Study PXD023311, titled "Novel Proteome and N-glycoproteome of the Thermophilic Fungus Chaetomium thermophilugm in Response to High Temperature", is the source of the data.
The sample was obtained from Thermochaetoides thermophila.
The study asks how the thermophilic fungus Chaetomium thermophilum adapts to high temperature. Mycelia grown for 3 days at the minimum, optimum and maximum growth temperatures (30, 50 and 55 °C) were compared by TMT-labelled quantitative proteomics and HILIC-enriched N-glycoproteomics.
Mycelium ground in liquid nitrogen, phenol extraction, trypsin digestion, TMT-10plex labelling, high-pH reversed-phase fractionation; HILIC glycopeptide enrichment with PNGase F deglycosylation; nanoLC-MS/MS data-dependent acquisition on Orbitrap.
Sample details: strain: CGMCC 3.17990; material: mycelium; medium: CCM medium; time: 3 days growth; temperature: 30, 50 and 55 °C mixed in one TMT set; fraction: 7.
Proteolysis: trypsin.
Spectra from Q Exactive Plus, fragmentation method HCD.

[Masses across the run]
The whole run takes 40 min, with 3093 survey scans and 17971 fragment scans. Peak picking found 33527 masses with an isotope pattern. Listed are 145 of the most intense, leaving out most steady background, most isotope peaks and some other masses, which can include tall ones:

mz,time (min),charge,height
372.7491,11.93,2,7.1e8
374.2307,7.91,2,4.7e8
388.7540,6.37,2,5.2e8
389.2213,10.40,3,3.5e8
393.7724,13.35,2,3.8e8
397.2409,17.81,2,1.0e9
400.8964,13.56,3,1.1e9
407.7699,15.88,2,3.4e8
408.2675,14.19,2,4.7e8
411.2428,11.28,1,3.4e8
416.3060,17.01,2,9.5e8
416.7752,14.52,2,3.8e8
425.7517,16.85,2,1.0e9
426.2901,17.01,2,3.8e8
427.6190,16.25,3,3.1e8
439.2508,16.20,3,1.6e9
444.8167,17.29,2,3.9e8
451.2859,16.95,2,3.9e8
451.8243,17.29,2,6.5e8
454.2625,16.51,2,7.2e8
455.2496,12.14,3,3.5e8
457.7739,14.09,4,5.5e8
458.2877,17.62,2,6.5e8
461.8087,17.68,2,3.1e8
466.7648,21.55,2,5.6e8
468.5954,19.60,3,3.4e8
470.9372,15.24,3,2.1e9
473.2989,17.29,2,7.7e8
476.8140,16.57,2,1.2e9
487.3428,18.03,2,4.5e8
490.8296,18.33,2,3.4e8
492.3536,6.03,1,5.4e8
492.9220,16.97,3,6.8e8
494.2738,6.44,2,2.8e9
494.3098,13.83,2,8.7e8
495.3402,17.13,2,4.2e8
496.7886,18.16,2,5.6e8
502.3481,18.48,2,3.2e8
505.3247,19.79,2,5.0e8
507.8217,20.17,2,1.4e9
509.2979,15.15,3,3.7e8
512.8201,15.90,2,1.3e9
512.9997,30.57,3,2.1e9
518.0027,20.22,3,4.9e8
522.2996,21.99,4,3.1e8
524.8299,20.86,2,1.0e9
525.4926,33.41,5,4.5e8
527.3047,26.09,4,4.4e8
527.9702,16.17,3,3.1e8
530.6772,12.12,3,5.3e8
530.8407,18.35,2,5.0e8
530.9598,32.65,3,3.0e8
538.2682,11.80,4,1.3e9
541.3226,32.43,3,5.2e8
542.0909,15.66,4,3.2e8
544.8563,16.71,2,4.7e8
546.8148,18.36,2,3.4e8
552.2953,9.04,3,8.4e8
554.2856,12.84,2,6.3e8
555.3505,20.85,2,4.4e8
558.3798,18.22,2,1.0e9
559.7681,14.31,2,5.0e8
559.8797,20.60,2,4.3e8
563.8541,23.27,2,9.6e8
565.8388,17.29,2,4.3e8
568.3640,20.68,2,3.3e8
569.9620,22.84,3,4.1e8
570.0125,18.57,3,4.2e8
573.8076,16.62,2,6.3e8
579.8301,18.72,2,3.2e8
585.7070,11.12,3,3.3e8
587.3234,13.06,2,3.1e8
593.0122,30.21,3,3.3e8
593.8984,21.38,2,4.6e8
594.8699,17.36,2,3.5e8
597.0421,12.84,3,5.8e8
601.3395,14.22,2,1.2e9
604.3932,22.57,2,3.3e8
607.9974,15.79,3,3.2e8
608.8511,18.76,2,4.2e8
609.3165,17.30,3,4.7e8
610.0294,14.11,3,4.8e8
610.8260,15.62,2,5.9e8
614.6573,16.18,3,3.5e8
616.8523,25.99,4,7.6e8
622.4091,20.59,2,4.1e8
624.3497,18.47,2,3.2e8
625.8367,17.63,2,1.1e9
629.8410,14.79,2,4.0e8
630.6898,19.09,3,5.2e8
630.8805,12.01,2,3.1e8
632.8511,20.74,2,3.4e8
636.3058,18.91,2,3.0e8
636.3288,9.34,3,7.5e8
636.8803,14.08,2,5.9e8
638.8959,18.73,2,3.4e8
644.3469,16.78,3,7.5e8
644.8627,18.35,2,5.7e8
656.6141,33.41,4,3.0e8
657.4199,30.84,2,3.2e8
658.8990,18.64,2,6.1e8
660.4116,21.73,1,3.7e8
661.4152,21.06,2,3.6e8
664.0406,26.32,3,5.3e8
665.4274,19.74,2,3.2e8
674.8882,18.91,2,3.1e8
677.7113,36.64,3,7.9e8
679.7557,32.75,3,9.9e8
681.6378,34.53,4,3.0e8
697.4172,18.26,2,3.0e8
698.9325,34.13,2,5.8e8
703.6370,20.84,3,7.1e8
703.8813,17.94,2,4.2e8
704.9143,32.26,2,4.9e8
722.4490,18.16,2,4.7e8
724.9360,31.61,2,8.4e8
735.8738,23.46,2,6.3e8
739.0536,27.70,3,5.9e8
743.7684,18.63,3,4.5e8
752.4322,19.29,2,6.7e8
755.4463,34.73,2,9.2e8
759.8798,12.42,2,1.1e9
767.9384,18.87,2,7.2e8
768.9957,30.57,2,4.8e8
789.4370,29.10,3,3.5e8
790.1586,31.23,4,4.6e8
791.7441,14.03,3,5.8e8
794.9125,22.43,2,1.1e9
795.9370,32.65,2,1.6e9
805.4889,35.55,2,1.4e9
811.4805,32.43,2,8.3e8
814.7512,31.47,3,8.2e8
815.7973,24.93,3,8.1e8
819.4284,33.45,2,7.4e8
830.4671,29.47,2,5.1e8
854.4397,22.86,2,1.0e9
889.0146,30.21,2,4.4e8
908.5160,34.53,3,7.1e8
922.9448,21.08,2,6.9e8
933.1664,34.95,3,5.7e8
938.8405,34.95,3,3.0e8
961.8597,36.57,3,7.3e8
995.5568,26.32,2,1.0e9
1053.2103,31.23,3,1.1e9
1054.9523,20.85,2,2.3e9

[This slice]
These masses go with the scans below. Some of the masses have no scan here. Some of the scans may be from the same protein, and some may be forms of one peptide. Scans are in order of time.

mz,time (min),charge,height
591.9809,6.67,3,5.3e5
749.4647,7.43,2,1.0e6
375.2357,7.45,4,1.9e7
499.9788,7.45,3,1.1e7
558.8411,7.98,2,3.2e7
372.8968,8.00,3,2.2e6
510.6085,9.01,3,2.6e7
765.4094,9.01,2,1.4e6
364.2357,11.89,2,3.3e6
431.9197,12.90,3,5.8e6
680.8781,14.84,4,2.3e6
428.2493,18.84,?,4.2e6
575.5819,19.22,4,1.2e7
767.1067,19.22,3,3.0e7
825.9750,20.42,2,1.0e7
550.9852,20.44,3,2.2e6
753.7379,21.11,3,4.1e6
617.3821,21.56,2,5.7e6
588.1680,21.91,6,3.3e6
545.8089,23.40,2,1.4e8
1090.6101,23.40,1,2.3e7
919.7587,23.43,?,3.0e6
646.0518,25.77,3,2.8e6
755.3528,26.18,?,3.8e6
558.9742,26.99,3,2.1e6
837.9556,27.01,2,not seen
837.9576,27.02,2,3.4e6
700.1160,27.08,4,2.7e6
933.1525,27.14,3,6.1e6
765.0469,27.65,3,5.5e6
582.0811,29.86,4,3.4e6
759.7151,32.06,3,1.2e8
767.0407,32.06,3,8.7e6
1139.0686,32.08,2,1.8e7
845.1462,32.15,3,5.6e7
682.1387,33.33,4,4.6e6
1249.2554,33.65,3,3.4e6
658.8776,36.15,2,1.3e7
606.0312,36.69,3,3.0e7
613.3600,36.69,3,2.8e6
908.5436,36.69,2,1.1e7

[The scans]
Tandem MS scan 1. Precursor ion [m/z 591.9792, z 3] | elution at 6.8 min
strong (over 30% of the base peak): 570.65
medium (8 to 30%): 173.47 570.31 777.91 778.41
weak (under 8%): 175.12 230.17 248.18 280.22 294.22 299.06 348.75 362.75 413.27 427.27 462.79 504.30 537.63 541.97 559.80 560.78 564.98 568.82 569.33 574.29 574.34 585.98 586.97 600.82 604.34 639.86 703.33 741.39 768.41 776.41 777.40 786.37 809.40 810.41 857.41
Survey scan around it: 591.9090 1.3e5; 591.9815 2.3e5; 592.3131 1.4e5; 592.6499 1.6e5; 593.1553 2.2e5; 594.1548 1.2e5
Peak labels: 175.12 = y1, 230.17 = tag ion, 294.22 = b1 2+, 362.75 = b2 2+, 427.27 = b3 2+, 462.79 = b4 2+, 570.65 = precursor-CH4SO 3+, 574.29 = y5, 585.98 = precursor-H2O 3+, 600.82 = b6 2+, 703.33 = y6, 786.37 = y7-CH4SO, 857.41 = y8-CH4SO
Top candidate: [TMT6plex]-K[TMT6plex]HEAM[Oxidation]EAAQER
Certainty: good, 90%

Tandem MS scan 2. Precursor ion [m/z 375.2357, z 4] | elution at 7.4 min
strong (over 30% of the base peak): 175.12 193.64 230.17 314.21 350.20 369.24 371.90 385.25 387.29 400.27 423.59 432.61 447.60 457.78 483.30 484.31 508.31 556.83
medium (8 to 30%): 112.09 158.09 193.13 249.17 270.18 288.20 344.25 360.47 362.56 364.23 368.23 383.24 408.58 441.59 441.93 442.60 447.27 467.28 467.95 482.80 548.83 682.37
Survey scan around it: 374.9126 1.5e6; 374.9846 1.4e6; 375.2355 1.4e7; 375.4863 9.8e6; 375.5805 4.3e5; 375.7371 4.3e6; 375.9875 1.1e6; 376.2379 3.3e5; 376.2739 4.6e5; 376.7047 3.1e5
Peak labels: 112.09 = imm(R-NH3), 158.09 = y1-NH3, 175.12 = y1, 193.13 = y3 2+, 193.64 = b1 2+, 230.17 = tag ion, 288.20 = y2, 368.23 = y3-NH3, 371.90 = b5 3+, 385.25 = y3, 457.78 = y5 2+, 508.31 = y6 2+, 548.83 = b5-NH3 2+, 556.83 = y7 2+
Top candidate: [TMT6plex]-RPTD[Carbamidomethyl]K[TMT6plex]PLR
Certainty: good, 85%

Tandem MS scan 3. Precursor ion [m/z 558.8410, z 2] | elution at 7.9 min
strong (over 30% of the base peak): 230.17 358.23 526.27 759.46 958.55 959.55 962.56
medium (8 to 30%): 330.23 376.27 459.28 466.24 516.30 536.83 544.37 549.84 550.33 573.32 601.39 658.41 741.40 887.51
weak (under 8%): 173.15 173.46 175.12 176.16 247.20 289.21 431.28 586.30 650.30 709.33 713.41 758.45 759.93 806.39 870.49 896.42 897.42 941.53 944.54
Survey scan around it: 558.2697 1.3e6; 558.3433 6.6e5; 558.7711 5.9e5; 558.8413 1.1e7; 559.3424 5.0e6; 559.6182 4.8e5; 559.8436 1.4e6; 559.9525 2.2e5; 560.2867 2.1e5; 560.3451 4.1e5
Peak labels: 230.17 = tag ion, 330.23 = a1, 358.23 = b1, 376.27 = y1, 431.28 = a2, 459.28 = b2, 516.30 = b3, 544.37 = y3, 549.84 = precursor-H2O 2+, 550.33 = precursor-NH3 2+, 573.32 = b4, 601.39 = y4, 658.41 = y5, 713.41 = a6, 741.40 = b6, 759.46 = y6
Top candidate: [TMT6plex]-QTGGPAK[TMT6plex]
Certainty: firm, 99%

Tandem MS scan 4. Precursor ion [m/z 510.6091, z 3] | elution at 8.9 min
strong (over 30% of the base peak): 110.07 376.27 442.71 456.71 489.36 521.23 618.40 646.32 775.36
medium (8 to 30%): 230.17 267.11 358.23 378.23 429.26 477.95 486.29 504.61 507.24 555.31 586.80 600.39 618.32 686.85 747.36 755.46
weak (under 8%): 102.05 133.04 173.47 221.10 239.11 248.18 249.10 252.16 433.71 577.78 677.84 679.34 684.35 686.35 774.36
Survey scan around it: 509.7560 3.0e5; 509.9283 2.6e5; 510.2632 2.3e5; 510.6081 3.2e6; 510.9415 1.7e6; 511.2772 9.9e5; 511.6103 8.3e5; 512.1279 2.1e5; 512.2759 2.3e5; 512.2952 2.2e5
Peak labels: 102.05 = imm(E), 110.07 = imm(H), 133.04 = imm(C(cam)), 230.17 = tag ion, 239.11 = int(EH-CO), 249.10 = int(EH-H2O), 267.11 = int(EH), 358.23 = b1, 376.27 = y1, 378.23 = y4 2+, 429.26 = b2, 456.71 = b6 2+, 486.29 = b3, 489.36 = y2, 504.61 = precursor-H2O 3+, 521.23 = b7 2+, 577.78 = b8 2+, 586.80 = y8 2+, 600.39 = y3-H2O, 618.32 = a4, 618.40 = y3, 646.32 = b4, 747.36 = a5, 755.46 = y4, 775.36 = b5
Top candidate: [TMT6plex]-QAGC[Carbamidomethyl]EHELK[TMT6plex]
Certainty: firm, 99%

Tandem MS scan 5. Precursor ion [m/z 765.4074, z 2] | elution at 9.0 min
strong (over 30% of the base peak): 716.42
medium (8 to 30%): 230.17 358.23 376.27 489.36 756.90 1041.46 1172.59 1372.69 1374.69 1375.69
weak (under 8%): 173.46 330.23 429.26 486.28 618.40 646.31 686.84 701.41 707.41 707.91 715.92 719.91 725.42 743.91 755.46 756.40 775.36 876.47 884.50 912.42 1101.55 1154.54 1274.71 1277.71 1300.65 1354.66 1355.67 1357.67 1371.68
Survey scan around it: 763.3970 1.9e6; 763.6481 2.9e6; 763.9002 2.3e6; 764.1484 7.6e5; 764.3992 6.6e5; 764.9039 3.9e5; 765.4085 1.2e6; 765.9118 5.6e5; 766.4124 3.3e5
The same neutral mass as scan 4, in a different charge state and at about the same time. Shared peaks include that scan's b2, b3, b4, b5, y1, y2, y3 and y4.
Peak labels: 230.17 = tag ion, 330.23 = a1, 358.23 = b1, 376.27 = y1, 429.26 = b2, 486.28 = b3, 489.36 = y2, 618.40 = y3, 646.31 = b4, 755.46 = y4, 756.40 = precursor-H2O 2+, 756.90 = precursor-NH3 2+, 775.36 = b5, 884.50 = y5, 912.42 = b6, 1041.46 = b7, 1101.55 = y7, 1154.54 = b8, 1172.59 = y8
Top candidate: [TMT6plex]-QAGC[Carbamidomethyl]EHELK[TMT6plex]
Certainty: firm, 99%

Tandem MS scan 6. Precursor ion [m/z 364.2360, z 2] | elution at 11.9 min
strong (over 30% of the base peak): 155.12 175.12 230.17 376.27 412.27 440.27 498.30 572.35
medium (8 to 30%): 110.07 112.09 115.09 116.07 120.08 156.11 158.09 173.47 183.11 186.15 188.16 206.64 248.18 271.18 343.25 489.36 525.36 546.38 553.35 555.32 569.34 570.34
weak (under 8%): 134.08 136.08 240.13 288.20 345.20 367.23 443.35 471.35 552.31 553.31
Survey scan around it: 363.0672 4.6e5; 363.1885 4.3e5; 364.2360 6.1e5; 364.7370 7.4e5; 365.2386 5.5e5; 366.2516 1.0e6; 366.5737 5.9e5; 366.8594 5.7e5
Peak labels: -
Top candidate: none found

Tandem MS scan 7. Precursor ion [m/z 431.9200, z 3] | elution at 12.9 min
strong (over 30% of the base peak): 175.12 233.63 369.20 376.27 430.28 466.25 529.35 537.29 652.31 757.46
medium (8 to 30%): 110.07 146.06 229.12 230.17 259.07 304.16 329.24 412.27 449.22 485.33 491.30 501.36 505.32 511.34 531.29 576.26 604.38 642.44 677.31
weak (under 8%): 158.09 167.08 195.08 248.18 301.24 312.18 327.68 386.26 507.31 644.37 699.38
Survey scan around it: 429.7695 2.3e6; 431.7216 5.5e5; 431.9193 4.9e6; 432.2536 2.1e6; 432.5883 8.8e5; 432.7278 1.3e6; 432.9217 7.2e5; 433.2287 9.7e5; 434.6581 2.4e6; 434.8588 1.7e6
Peak labels: 110.07 = imm(H), 158.09 = y1-NH3, 175.12 = y1, 229.12 = int(ID), 230.17 = tag ion, 233.63 = y4 2+, 301.24 = a1, 312.18 = y2, 329.24 = b1, 369.20 = y3, 412.27 = b2-H2O, 430.28 = b2, 449.22 = y4-NH3, 466.25 = y4, 501.36 = a3, 511.34 = b3-H2O, 529.35 = b3, 537.29 = y5, 642.44 = b4, 652.31 = y6, 757.46 = b5
Top candidate: [TMT6plex]-VTVIDAPGHR
Certainty: firm, 99%

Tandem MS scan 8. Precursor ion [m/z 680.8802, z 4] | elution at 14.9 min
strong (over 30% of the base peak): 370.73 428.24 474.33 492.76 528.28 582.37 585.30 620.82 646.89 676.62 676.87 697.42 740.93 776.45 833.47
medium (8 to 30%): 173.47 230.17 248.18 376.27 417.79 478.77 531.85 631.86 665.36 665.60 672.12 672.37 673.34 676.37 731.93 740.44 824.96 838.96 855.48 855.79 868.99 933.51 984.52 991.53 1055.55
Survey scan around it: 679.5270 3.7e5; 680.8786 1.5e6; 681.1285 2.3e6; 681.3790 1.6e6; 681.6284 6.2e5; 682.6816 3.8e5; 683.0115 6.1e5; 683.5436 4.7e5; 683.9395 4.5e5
Peak labels: -
Top candidate: no reliable match

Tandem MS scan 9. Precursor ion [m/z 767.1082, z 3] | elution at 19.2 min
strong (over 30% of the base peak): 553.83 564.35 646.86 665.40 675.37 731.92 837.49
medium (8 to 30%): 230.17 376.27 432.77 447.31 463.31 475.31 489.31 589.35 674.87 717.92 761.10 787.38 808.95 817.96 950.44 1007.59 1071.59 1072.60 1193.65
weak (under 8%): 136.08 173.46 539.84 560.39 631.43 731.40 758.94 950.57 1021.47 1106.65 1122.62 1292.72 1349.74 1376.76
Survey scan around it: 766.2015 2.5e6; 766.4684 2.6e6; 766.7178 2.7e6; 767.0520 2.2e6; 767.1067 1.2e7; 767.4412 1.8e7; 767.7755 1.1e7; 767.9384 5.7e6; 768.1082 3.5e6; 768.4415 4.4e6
Peak labels: 136.08 = imm(Y), 230.17 = tag ion, 376.27 = y1, 432.77 = b3 2+, 463.31 = y2, 489.31 = b4 2+, 553.83 = b5 2+, 564.35 = y3, 589.35 = b6 2+, 646.86 = b7 2+, 665.40 = y4, 675.37 = b8 2+, 731.92 = b9 2+, 761.10 = precursor-H2O 3+, 808.95 = b11-H2O 2+, 817.96 = b11 2+, 837.49 = y6, 950.57 = y7, 1007.59 = y8, 1106.65 = b5, 1122.62 = y9, 1193.65 = y10, 1292.72 = b7, 1349.74 = b8
Top candidate: [TMT6plex]-K[TMT6plex]YNIEADGLATTTSK[TMT6plex]
Certainty: firm, 99%

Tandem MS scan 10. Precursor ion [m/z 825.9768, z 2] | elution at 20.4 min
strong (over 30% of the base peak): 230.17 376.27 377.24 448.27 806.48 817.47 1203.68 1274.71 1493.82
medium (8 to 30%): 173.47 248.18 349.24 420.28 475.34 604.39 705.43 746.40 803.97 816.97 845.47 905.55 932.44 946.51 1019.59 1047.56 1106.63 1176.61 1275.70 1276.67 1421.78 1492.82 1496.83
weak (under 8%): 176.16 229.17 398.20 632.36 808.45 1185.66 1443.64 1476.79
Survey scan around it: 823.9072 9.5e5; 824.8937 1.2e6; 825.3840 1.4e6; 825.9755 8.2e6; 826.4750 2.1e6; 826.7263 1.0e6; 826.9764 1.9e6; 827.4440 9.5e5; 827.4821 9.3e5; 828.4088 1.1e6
Peak labels: 230.17 = tag ion, 349.24 = a1, 376.27 = y1, 377.24 = b1, 398.20 = int(PSNV), 420.28 = a2, 448.27 = b2, 475.34 = y2, 604.39 = y3, 632.36 = b4, 705.43 = y4, 746.40 = b5, 806.48 = y5, 816.97 = precursor-H2O 2+, 817.47 = precursor-NH3 2+, 845.47 = b6, 905.55 = y6, 946.51 = b7, 1019.59 = y7, 1047.56 = b8, 1106.63 = y8, 1176.61 = b9, 1185.66 = y9-H2O, 1203.68 = y9, 1274.71 = y10
Top candidate: [TMT6plex]-FAPSNVTTEVK[TMT6plex]
Certainty: firm, 99%

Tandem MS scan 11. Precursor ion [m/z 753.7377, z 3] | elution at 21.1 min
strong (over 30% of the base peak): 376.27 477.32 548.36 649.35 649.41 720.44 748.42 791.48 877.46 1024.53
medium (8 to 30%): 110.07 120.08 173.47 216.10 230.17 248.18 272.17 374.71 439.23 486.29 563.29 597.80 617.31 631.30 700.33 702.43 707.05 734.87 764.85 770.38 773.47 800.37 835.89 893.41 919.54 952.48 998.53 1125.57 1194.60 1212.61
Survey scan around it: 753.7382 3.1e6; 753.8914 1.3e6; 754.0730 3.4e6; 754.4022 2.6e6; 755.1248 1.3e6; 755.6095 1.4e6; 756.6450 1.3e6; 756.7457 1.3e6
Peak labels: 120.08 = imm(F), 216.10 = int(SQ), 230.17 = tag ion, 376.27 = y1, 477.32 = y2, 486.29 = b3, 548.36 = y3, 649.35 = b4, 649.41 = y4, 702.43 = y5-H2O, 720.44 = y5, 748.42 = b5, 773.47 = y6-H2O, 791.48 = y6, 877.46 = b6, 919.54 = y7, 1024.53 = b7, 1125.57 = b8, 1194.60 = b9-H2O, 1212.61 = b9
Top candidate: [TMT6plex]-GQAYVEFTSQQAATATK[TMT6plex]
Certainty: firm, 99%

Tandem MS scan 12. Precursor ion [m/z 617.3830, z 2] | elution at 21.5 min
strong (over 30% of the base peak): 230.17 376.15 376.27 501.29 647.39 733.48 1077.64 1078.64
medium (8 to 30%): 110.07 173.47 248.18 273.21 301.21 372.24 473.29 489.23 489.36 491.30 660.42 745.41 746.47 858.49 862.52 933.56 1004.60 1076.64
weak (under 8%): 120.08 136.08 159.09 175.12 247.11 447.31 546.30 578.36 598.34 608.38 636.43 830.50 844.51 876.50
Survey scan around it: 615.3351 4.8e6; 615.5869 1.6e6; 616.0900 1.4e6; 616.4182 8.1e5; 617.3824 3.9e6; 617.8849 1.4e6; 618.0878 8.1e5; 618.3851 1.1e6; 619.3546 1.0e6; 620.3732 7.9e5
Peak labels: 120.08 = imm(F), 230.17 = tag ion, 273.21 = a1, 301.21 = b1, 372.24 = b2, 376.27 = y1, 473.29 = a3, 489.36 = y2, 501.29 = b3, 598.34 = b4, 608.38 = precursor-H2O 2+, 636.43 = y3, 733.48 = y4, 745.41 = b5, 830.50 = a6, 844.51 = y5-H2O, 858.49 = b6, 862.52 = y5, 933.56 = y6
Top candidate: [TMT6plex]-AAEPFLK[TMT6plex]
Certainty: firm, 99%

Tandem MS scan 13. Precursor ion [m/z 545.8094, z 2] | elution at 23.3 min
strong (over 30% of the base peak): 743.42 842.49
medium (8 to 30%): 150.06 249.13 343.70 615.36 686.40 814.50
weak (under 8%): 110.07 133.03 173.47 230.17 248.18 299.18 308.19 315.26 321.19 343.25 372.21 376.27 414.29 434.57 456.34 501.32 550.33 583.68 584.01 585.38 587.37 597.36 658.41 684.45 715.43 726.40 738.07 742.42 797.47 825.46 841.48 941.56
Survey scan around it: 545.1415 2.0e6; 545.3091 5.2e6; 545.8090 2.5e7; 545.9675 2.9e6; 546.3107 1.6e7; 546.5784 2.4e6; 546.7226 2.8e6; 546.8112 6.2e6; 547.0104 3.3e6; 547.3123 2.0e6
Peak labels: 150.06 = y1, 230.17 = tag ion, 249.13 = y2, 315.26 = a1, 343.25 = b1, 414.29 = b2, 501.32 = b3, 597.36 = b4-H2O, 615.36 = b4, 658.41 = a5, 686.40 = b5, 715.43 = a6, 726.40 = b6-NH3, 743.42 = b6, 814.50 = a7, 825.46 = b7-NH3, 842.49 = b7, 941.56 = b8
Top candidate: [TMT6plex]-IASNAGVVM
Certainty: firm, 99%

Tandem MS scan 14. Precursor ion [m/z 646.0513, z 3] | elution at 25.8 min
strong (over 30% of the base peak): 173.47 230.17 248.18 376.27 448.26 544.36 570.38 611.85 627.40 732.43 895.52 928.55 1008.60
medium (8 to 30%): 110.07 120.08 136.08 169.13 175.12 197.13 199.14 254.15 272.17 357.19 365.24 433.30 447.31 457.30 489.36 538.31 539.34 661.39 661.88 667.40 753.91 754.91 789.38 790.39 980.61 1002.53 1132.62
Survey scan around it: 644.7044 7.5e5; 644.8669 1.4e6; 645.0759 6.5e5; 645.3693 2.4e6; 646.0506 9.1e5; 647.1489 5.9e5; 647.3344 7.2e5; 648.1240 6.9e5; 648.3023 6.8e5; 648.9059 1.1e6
Peak labels: 169.13 = int(PV-CO), 197.13 = int(PV), 230.17 = tag ion, 254.15 = int(PVG), 376.27 = y1, 447.31 = y2, 457.30 = b3, 544.36 = y3, 570.38 = b4, 627.40 = b5, 732.43 = y5, 895.52 = b8, 928.55 = y7, 980.61 = a9, 1008.60 = b9
Top candidate: [TMT6plex]-GVALGPNGIPVGMPAK[TMT6plex]
Certainty: firm, 99%

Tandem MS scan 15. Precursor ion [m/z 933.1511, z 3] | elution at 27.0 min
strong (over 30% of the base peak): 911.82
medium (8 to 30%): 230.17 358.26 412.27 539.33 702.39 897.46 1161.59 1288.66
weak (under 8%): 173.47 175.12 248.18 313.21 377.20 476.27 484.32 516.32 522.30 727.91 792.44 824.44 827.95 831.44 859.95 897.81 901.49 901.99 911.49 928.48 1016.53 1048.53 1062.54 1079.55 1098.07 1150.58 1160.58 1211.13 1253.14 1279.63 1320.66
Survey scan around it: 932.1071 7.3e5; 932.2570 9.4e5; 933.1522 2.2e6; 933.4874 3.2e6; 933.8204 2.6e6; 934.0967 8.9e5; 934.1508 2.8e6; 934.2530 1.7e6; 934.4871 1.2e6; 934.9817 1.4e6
Peak labels: 175.12 = y1, 230.17 = tag ion, 377.20 = b1, 412.27 = b2-CH4SO, 476.27 = b2, 516.32 = b5 2+, 522.30 = y5-NH3, 539.33 = y5, 702.39 = y6, 824.44 = b10 2+, 831.44 = y7, 859.95 = b11 2+, 911.82 = precursor-CH4SO 3+, 1048.53 = b14 2+, 1062.54 = y16 2+, 1079.55 = y9, 1150.58 = y10, 1161.59 = y18 2+, 1211.13 = y19 2+, 1279.63 = y11
Top candidate: [TMT6plex]-M[Oxidation]VPTK[TMT6plex]PMC[Carbamidomethyl]VEAFTEYPPLGR
Certainty: firm, 99%

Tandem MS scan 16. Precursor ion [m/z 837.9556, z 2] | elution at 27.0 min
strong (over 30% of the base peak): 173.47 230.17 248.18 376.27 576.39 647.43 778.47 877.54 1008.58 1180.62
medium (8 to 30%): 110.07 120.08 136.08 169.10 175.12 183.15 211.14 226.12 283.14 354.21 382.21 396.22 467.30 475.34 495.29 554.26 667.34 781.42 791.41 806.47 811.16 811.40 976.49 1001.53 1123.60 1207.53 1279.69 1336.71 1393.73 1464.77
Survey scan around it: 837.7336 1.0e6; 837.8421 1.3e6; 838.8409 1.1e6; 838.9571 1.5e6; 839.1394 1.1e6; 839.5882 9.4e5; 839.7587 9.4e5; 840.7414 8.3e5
Peak labels: 169.10 = int(PA), 183.15 = a2, 211.14 = b2, 226.12 = int(PAG), 230.17 = tag ion, 283.14 = int(PAGG), 376.27 = y1, 382.21 = int(PAGGV), 396.22 = b5, 467.30 = a6, 475.34 = y2, 495.29 = b6, 576.39 = y3, 647.43 = y4, 667.34 = b8, 778.47 = y5, 781.42 = y14 2+, 877.54 = y6, 1008.58 = y7, 1123.60 = y8, 1180.62 = y9, 1279.69 = y10, 1336.71 = y11, 1393.73 = y12, 1464.77 = y13
Top candidate: LPAGGVGDMVMATVK[TMT6plex]
Certainty: firm, 99%

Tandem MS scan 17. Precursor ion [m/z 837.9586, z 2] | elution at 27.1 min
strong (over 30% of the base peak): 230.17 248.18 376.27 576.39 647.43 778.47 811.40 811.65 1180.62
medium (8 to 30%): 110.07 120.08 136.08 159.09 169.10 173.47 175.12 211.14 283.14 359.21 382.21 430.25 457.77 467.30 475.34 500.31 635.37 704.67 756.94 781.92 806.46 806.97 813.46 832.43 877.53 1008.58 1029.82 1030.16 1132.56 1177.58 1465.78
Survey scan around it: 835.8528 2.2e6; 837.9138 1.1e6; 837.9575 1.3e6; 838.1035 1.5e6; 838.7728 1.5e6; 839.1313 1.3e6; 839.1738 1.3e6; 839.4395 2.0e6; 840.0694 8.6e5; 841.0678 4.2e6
Same precursor as scan 16 and at about the same time. Shared peaks include scan 16's y1, y2, y3, y4, y5, y6, y7 and y9.
Peak labels: 211.14 = b2, 230.17 = tag ion, 283.14 = int(PAGG), 376.27 = y1, 382.21 = int(PAGGV), 475.34 = y2, 576.39 = y3, 647.43 = y4, 778.47 = y5, 877.53 = y6, 1008.58 = y7, 1180.62 = y9
Top candidate: LPAGGVGDMVMATVK[TMT6plex]
Certainty: firm, 99%

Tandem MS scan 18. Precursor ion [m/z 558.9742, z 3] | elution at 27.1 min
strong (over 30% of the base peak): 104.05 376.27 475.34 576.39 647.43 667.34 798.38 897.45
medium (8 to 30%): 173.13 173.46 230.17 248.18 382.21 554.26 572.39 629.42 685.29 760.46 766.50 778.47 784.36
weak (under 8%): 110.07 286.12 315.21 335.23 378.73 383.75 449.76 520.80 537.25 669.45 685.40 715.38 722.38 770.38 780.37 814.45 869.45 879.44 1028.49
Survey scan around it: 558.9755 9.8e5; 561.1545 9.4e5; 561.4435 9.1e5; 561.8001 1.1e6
The same neutral mass as scan 17, in a different charge state and at about the same time. Recurring here: that scan's y1, y2, y3, y4 and y5.
Peak labels: 104.05 = imm(M), 230.17 = tag ion, 315.21 = y4-H2O 2+, 376.27 = y1, 382.21 = int(PAGGV), 475.34 = y2, 576.39 = y3, 629.42 = y4-H2O, 647.43 = y4, 667.34 = b8, 760.46 = y5-H2O, 770.38 = a9, 778.47 = y5, 780.37 = b9-H2O, 798.38 = b9, 869.45 = a10, 879.44 = b10-H2O, 897.45 = b10, 1028.49 = b11
Top candidate: LPAGGVGDMVMATVK[TMT6plex]
Certainty: firm, 99%

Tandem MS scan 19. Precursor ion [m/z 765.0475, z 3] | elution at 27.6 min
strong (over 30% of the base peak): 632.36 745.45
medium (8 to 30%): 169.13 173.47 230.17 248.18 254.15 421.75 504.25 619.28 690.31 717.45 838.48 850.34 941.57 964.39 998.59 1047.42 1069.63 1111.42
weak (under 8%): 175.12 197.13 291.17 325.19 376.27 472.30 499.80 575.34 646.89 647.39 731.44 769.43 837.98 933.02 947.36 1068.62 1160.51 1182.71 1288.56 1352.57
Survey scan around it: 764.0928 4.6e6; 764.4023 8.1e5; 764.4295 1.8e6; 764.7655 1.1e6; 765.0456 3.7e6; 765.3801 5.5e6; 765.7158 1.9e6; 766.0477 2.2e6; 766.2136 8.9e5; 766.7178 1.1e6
Peak labels: 169.13 = int(PV-CO), 175.12 = y1, 197.13 = int(PV), 230.17 = tag ion, 254.15 = int(PVG), 325.19 = int(PVGA), 504.25 = y5, 575.34 = b3, 619.28 = y6, 632.36 = b4, 690.31 = y7, 717.45 = a5, 745.45 = b5, 850.34 = y8, 941.57 = b7, 947.36 = y9-NH3, 964.39 = y9, 998.59 = b8, 1047.42 = y10-CH4SO, 1069.63 = b9, 1111.42 = y10, 1160.51 = y11-CH4SO, 1182.71 = b10, 1288.56 = y13-CH4SO, 1352.57 = y13
Top candidate: [TMT6plex]-MTLGLPVGAIM[Oxidation]NC[Carbamidomethyl]ADNSGAR
Certainty: firm, 99%

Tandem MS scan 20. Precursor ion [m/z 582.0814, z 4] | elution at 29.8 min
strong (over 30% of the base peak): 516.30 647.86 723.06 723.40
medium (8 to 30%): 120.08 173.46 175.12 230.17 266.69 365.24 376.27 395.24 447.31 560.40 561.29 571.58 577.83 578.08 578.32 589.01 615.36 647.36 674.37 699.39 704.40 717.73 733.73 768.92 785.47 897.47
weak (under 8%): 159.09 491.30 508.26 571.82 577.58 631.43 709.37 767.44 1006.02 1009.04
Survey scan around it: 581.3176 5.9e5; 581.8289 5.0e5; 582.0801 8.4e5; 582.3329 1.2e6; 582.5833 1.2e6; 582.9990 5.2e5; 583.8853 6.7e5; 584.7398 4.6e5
Peak labels: 120.08 = imm(F), 230.17 = tag ion, 376.27 = y1, 447.31 = y2, 560.40 = y3, 577.58 = precursor-H2O 4+, 577.83 = precursor-NH3 4+, 578.08 = precursor-NH3 4+ isotope, 615.36 = b4, 631.43 = y4, 785.47 = b6
Top candidate: [TMT6plex]-INTGIGFLDHM[Oxidation]LHALAK[TMT6plex]
Certainty: good, 90%

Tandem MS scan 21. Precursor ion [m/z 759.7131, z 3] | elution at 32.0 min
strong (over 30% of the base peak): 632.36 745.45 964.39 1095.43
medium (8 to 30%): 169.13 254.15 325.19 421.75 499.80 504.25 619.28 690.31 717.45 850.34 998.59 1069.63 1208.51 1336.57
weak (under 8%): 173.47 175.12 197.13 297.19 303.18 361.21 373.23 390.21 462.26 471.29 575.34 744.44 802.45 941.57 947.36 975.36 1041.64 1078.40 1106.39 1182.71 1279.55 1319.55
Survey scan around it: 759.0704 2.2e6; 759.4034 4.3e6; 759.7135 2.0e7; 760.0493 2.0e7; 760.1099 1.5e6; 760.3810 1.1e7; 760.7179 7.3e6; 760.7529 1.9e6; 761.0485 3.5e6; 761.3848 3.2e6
Relative to scan 19, the neutral mass is about 16.00 Da lighter. Shared peaks include that scan's b9, b10, y1, y5, y6, y7, y8 and y9. Shifted by that mass: that scan's y10 to 1095.43, y13 to 1336.57.
Peak labels: 169.13 = int(PV-CO), 175.12 = y1, 197.13 = int(PV), 254.15 = int(PVG), 303.18 = y3, 325.19 = int(PVGA), 361.21 = b1, 390.21 = y4, 462.26 = b2, 504.25 = y5, 575.34 = b3, 619.28 = y6, 632.36 = b4, 690.31 = y7, 717.45 = a5, 745.45 = b5, 850.34 = y8, 941.57 = b7, 947.36 = y9-NH3, 964.39 = y9, 998.59 = b8, 1041.64 = a9, 1069.63 = b9, 1078.40 = y10-NH3, 1095.43 = y10, 1182.71 = b10, 1208.51 = y11, 1279.55 = y12, 1319.55 = y13-NH3, 1336.57 = y13
Top candidate: [TMT6plex]-MTLGLPVGAIMNC[Carbamidomethyl]ADNSGAR
Certainty: firm, 99%

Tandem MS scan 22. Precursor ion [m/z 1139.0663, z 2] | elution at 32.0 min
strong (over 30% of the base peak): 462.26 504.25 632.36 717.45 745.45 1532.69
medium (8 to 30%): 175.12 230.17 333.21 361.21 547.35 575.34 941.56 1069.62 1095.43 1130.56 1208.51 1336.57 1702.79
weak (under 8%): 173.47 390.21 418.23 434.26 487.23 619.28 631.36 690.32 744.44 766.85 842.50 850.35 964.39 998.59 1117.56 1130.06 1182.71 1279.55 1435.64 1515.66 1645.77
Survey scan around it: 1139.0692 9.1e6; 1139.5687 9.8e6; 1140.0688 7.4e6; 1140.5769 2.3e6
The same neutral mass as scan 21, at another charge and at about the same time. The peaks in common include scan 21's y6, y7, y8, y9, y10, y11, y12 and y13.
Peak labels: 175.12 = y1, 230.17 = tag ion, 333.21 = a1, 361.21 = b1, 390.21 = y4, 434.26 = a2, 462.26 = b2, 487.23 = y5-NH3, 504.25 = y5, 547.35 = a3, 575.34 = b3, 619.28 = y6, 632.36 = b4, 690.32 = y7, 717.45 = a5, 745.45 = b5, 766.85 = y15 2+, 842.50 = b6, 850.35 = y8, 941.56 = b7, 964.39 = y9, 998.59 = b8, 1069.62 = b9, 1095.43 = y10, 1130.06 = precursor-H2O 2+, 1130.56 = precursor-NH3 2+, 1182.71 = b10, 1208.51 = y11, 1279.55 = y12, 1336.57 = y13, 1435.64 = y14, 1515.66 = y15-NH3, 1532.69 = y15, 1645.77 = y16, 1702.79 = y17
Top candidate: [TMT6plex]-MTLGLPVGAIMNC[Carbamidomethyl]ADNSGAR
Certainty: firm, 99%

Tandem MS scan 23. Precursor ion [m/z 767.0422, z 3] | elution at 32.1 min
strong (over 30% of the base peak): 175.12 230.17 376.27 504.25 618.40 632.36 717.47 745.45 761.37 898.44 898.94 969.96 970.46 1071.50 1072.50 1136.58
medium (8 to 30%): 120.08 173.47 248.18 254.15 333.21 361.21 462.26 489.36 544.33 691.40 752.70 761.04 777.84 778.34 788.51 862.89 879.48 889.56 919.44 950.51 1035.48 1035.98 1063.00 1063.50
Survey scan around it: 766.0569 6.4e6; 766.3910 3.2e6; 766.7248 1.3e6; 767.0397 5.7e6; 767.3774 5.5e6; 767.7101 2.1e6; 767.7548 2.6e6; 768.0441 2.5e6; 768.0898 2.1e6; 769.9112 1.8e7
Peak labels: 175.12 = y1, 230.17 = tag ion, 254.15 = int(PVG), 333.21 = a1, 361.21 = b1, 462.26 = b2, 504.25 = y5, 632.36 = b4, 745.45 = b5, 761.04 = precursor-H2O 3+, 761.37 = precursor-NH3 3+, 777.84 = y15 2+, 778.34 = y15 2+ isotope, 862.89 = y17 2+, 919.44 = y18 2+, 969.96 = y19 2+, 970.46 = y19 2+ isotope
Top candidate: [TMT6plex]-MTLGLPVGAIMNC[Carbamidomethyl]ADNSGAR and a sodium ion in place of a proton (+21.982 Da), position not fixed by the fragments
Certainty: tentative, 40%

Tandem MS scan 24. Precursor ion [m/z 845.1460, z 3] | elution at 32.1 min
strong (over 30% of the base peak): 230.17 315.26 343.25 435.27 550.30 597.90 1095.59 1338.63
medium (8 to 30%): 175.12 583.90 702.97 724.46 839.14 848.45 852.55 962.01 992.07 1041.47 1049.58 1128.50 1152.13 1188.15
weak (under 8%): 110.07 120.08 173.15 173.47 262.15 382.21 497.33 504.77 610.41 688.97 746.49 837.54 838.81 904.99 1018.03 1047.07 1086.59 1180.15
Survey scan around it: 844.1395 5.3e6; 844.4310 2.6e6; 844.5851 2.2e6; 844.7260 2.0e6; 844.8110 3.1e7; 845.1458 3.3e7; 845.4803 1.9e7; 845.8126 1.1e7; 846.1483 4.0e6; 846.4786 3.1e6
Peak labels: 120.08 = imm(F), 175.12 = y1, 230.17 = tag ion, 315.26 = a1, 343.25 = b1, 382.21 = int(PGIN), 435.27 = y3, 497.33 = b3, 550.30 = y4, 597.90 = b7 2+, 610.41 = b4, 702.97 = b9 2+, 724.46 = b5, 746.49 = b10 2+, 837.54 = b6, 838.81 = precursor-H2O 3+, 839.14 = precursor-NH3 3+, 848.45 = y13 2+, 852.55 = int(PGINIK[TMT6plex]), 904.99 = y14 2+, 962.01 = y15 2+, 992.07 = b15 2+, 1041.47 = y9, 1047.07 = y17 2+, 1049.58 = b16 2+, 1086.59 = y18-H2O 2+, 1095.59 = y18 2+, 1128.50 = y10, 1338.63 = y12
Top candidate: [TMT6plex]-LPGINIK[TMT6plex]PISGSMTDDLFR picked at isotope +1
Certainty: firm, 99%

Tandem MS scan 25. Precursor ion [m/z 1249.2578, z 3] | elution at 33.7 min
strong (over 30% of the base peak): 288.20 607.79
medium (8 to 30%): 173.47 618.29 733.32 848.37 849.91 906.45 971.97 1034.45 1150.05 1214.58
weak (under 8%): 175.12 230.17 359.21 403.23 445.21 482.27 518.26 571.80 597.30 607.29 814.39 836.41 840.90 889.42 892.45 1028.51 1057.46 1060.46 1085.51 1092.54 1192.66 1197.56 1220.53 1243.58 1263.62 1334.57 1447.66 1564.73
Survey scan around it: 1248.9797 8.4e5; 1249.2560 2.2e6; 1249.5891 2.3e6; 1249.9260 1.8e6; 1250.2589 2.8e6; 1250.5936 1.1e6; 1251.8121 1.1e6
Peak labels: 175.12 = y1, 230.17 = tag ion, 288.20 = y2, 359.21 = b1, 403.23 = y3, 445.21 = b6 2+, 482.27 = int(DRPI), 518.26 = y4, 607.79 = b9 2+, 618.29 = b4, 733.32 = b5, 814.39 = b14 2+, 840.90 = b15-H2O 2+, 848.37 = y7, 849.91 = b15 2+, 889.42 = b6, 906.45 = b16 2+, 971.97 = b17 2+, 1028.51 = b18 2+, 1034.45 = y8, 1092.54 = b19 2+, 1150.05 = b20 2+, 1197.56 = b9-NH3, 1214.58 = b9, 1220.53 = y9, 1243.58 = precursor-NH3 3+, 1263.62 = b22 2+, 1334.57 = y10, 1447.66 = y11, 1564.73 = y27 2+
Top candidate: [TMT6plex]-EGSDDRPIDPGATSALMIQDLNWWNTDDDIR
Certainty: firm, 99%

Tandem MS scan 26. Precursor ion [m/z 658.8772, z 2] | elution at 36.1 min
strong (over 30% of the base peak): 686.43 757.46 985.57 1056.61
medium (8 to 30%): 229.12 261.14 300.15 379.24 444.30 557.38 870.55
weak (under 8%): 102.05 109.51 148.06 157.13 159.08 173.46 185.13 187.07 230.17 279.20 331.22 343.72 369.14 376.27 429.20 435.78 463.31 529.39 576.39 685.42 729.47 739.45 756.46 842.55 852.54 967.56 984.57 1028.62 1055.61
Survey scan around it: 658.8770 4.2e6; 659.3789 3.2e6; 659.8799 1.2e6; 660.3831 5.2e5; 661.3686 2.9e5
Peak labels: 102.05 = imm(E), 148.06 = y1, 157.13 = int(AI-CO), 159.08 = int(DA-CO), 185.13 = int(AI), 187.07 = int(DA), 229.12 = int(ID), 230.17 = tag ion, 261.14 = y2, 300.15 = int(AID), 331.22 = b1, 429.20 = y4-H2O, 444.30 = b2, 529.39 = a3, 557.38 = b3, 686.43 = b4, 729.47 = a5, 739.45 = b5-H2O, 757.46 = b5, 842.55 = a6, 852.54 = b6-H2O, 870.55 = b6, 967.56 = b7-H2O, 985.57 = b7, 1028.62 = a8, 1056.61 = b8
Top candidate: [TMT6plex]-TLLEAIDAIE
Certainty: firm, 99%

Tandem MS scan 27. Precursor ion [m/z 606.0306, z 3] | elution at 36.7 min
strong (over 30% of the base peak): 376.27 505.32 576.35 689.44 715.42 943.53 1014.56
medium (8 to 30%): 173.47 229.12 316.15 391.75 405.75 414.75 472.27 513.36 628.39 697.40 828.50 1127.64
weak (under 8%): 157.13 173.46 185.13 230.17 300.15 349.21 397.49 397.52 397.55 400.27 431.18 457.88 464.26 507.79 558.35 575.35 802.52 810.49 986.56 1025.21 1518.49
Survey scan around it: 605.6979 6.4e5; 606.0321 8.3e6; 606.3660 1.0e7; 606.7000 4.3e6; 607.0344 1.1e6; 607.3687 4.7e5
Peak labels: 157.13 = int(AL-CO), 185.13 = int(AL), 229.12 = int(LD), 230.17 = tag ion, 300.15 = int(IDA), 316.15 = int(LDS), 376.27 = y1, 400.27 = b2, 431.18 = int(DSID), 505.32 = y2, 513.36 = b3, 558.35 = y3-H2O, 576.35 = y3, 628.39 = b4, 689.44 = y4, 697.40 = b5-H2O, 715.42 = b5, 802.52 = y5, 810.49 = b6-H2O, 828.50 = b6, 943.53 = b7, 986.56 = a8, 1014.56 = b8, 1127.64 = b9
Top candidate: [TMT6plex]-GLLDSIDALLAEK[TMT6plex]
Certainty: firm, 99%

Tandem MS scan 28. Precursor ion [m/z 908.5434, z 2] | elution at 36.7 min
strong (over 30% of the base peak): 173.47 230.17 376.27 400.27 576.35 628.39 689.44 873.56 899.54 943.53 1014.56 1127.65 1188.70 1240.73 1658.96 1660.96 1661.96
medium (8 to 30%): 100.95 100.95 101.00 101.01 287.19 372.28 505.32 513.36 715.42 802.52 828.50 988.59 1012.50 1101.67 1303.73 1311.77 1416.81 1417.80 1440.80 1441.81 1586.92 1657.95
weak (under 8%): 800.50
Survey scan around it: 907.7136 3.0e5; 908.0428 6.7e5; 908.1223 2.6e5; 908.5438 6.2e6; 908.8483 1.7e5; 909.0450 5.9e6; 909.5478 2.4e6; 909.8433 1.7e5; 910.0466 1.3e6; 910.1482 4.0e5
The same neutral mass as scan 27, at another charge and at about the same time. The peaks in common include scan 27's b7, b8, b9, y1, y2, y3, y4 and y5.
Peak labels: 230.17 = tag ion, 287.19 = b1, 372.28 = a2, 376.27 = y1, 400.27 = b2, 505.32 = y2, 513.36 = b3, 576.35 = y3, 628.39 = b4, 689.44 = y4, 715.42 = b5, 800.50 = a6, 802.52 = y5, 828.50 = b6, 873.56 = y6, 899.54 = precursor-H2O 2+, 943.53 = b7, 988.59 = y7, 1014.56 = b8, 1101.67 = y8, 1127.65 = b9, 1188.70 = y9, 1240.73 = b10, 1303.73 = y10, 1311.77 = b11, 1416.81 = y11, 1417.80 = y11 isotope, 1440.80 = b12, 1441.81 = b12 isotope
Top candidate: [TMT6plex]-GLLDSIDALLAEK[TMT6plex]
Certainty: firm, 99%

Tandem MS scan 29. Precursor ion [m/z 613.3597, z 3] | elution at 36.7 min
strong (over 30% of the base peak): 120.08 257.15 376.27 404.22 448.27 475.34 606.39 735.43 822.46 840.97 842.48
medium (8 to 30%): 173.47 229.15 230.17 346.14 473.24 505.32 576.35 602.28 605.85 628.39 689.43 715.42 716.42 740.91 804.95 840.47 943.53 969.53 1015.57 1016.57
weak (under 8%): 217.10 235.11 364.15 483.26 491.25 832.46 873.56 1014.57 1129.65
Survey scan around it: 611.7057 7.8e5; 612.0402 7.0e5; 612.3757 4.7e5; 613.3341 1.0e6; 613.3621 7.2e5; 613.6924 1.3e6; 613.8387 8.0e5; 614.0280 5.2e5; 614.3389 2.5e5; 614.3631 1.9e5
Peak labels: -
Top candidate: no peptide assigned

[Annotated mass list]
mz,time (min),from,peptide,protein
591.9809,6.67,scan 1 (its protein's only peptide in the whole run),[TMT6plex]-K[TMT6plex]HEAM[Oxidation]EAAQER,Putative calcium ion binding protein (G0RZ74) (rests on one peptide)
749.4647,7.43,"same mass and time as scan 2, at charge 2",[TMT6plex]-RPTD[Carbamidomethyl]K[TMT6plex]PLR,Elongation factor 1-alpha (G0S136)
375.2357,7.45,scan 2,[TMT6plex]-RPTD[Carbamidomethyl]K[TMT6plex]PLR,Elongation factor 1-alpha (G0S136)
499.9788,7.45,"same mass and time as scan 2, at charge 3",[TMT6plex]-RPTD[Carbamidomethyl]K[TMT6plex]PLR,Elongation factor 1-alpha (G0S136)
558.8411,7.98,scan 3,[TMT6plex]-QTGGPAK[TMT6plex],Elongation factor 1-alpha (G0S136)
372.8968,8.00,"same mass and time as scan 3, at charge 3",[TMT6plex]-QTGGPAK[TMT6plex],Elongation factor 1-alpha (G0S136)
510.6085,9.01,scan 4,[TMT6plex]-QAGC[Carbamidomethyl]EHELK[TMT6plex],RRM domain-containing protein (G0S1C9)
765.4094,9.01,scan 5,[TMT6plex]-QAGC[Carbamidomethyl]EHELK[TMT6plex],RRM domain-containing protein (G0S1C9)
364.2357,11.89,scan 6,unknown,-
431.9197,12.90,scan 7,[TMT6plex]-VTVIDAPGHR,Elongation factor 1-alpha (G0S136)
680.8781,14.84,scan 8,unknown,-
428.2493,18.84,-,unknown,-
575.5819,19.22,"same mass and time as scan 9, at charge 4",[TMT6plex]-K[TMT6plex]YNIEADGLATTTSK[TMT6plex],Nucleolar protein 58 (G0RYF6)
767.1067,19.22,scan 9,[TMT6plex]-K[TMT6plex]YNIEADGLATTTSK[TMT6plex],Nucleolar protein 58 (G0RYF6)
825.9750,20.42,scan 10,[TMT6plex]-FAPSNVTTEVK[TMT6plex],Elongation factor 1-alpha (G0S136)
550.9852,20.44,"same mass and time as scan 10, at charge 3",[TMT6plex]-FAPSNVTTEVK[TMT6plex],Elongation factor 1-alpha (G0S136)
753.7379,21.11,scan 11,[TMT6plex]-GQAYVEFTSQQAATATK[TMT6plex],RRM domain-containing protein (G0S1C9)
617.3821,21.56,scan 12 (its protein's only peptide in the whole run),[TMT6plex]-AAEPFLK[TMT6plex],Eukaryotic translation initiation factor 5-like protein (G0S5E7) (rests on one peptide)
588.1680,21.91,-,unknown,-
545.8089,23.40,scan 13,[TMT6plex]-IASNAGVVM,60S ribosomal protein l23-like protein (G0SI44)
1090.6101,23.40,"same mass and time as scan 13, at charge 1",[TMT6plex]-IASNAGVVM,60S ribosomal protein l23-like protein (G0SI44)
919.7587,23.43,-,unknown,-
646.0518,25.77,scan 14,[TMT6plex]-GVALGPNGIPVGMPAK[TMT6plex],Nucleolar protein 58 (G0RYF6)
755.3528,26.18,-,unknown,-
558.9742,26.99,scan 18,LPAGGVGDMVMATVK[TMT6plex],60S ribosomal protein l23-like protein (G0SI44)
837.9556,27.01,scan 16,LPAGGVGDMVMATVK[TMT6plex],60S ribosomal protein l23-like protein (G0SI44)
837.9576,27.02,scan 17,LPAGGVGDMVMATVK[TMT6plex],60S ribosomal protein l23-like protein (G0SI44)
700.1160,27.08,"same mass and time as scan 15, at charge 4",[TMT6plex]-M[Oxidation]VPTK[TMT6plex]PMC[Carbamidomethyl]VEAFTEYPPLGR,Elongation factor 1-alpha (G0S136)
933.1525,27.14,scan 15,[TMT6plex]-M[Oxidation]VPTK[TMT6plex]PMC[Carbamidomethyl]VEAFTEYPPLGR,Elongation factor 1-alpha (G0S136)
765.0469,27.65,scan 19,[TMT6plex]-MTLGLPVGAIM[Oxidation]NC[Carbamidomethyl]ADNSGAR,60S ribosomal protein l23-like protein (G0SI44)
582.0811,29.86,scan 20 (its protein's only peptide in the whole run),[TMT6plex]-INTGIGFLDHM[Oxidation]LHALAK[TMT6plex],Imidazoleglycerol-phosphate dehydratase (G0SGJ1) (rests on one peptide)
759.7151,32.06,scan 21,[TMT6plex]-MTLGLPVGAIMNC[Carbamidomethyl]ADNSGAR,60S ribosomal protein l23-like protein (G0SI44)
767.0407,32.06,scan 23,"[TMT6plex]-MTLGLPVGAIMNC[Carbamidomethyl]ADNSGAR and a sodium ion in place of a proton (+21.982 Da), position not fixed by the fragments (only a guess)","60S ribosomal protein l23-like protein (G0SI44), if the peptide is right"
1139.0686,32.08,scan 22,[TMT6plex]-MTLGLPVGAIMNC[Carbamidomethyl]ADNSGAR,60S ribosomal protein l23-like protein (G0SI44)
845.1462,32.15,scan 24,[TMT6plex]-LPGINIK[TMT6plex]PISGSMTDDLFR picked at isotope +1,Nucleolar protein 58 (G0RYF6)
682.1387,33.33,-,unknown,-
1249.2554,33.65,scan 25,[TMT6plex]-EGSDDRPIDPGATSALMIQDLNWWNTDDDIR,RRM domain-containing protein (G0S1C9)
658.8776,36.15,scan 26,[TMT6plex]-TLLEAIDAIE,Elongation factor 1-alpha (G0S136)
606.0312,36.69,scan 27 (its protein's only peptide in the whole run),[TMT6plex]-GLLDSIDALLAEK[TMT6plex],AB hydrolase-1 domain-containing protein (G0SGM6) (rests on one peptide)
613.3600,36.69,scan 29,unknown,-
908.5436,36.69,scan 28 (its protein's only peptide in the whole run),[TMT6plex]-GLLDSIDALLAEK[TMT6plex],AB hydrolase-1 domain-containing protein (G0SGM6) (rests on one peptide)

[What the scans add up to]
- Scans 2, 3, 7, 10, 15 and 26: 6 peptides of Elongation factor 1-alpha (CTHT_0012210, G0S136, Chaetomium thermophilum). These scans cover residues 88-97, 226-235, 239-246, 279-289, 403-422 and 443-449 of its 460 residues.
- Scans 4, 5, 11 and 25: 3 peptides of RRM domain-containing protein (CTHT_0013150, G0S1C9, Chaetomium thermophilum). These scans cover residues 93-123, 128-136 and 151-167 of its 397 residues.
- Scans 9, 14 and 24: 3 peptides of Nucleolar protein 58 (CTHT_0006520, G0RYF6, Chaetomium thermophilum). These scans cover residues 102-120, 416-431 and 439-453 of its 582 residues.
- Scans 13, 16, 17, 18, 19, 21 and 22: 3 peptides of 60S ribosomal protein l23-like protein (CTHT_0074440, G0SI44, Chaetomium thermophilum). These scans cover residues 15-34, 51-65 and 131-139 of its 139 residues. Scan 23 may belong here too.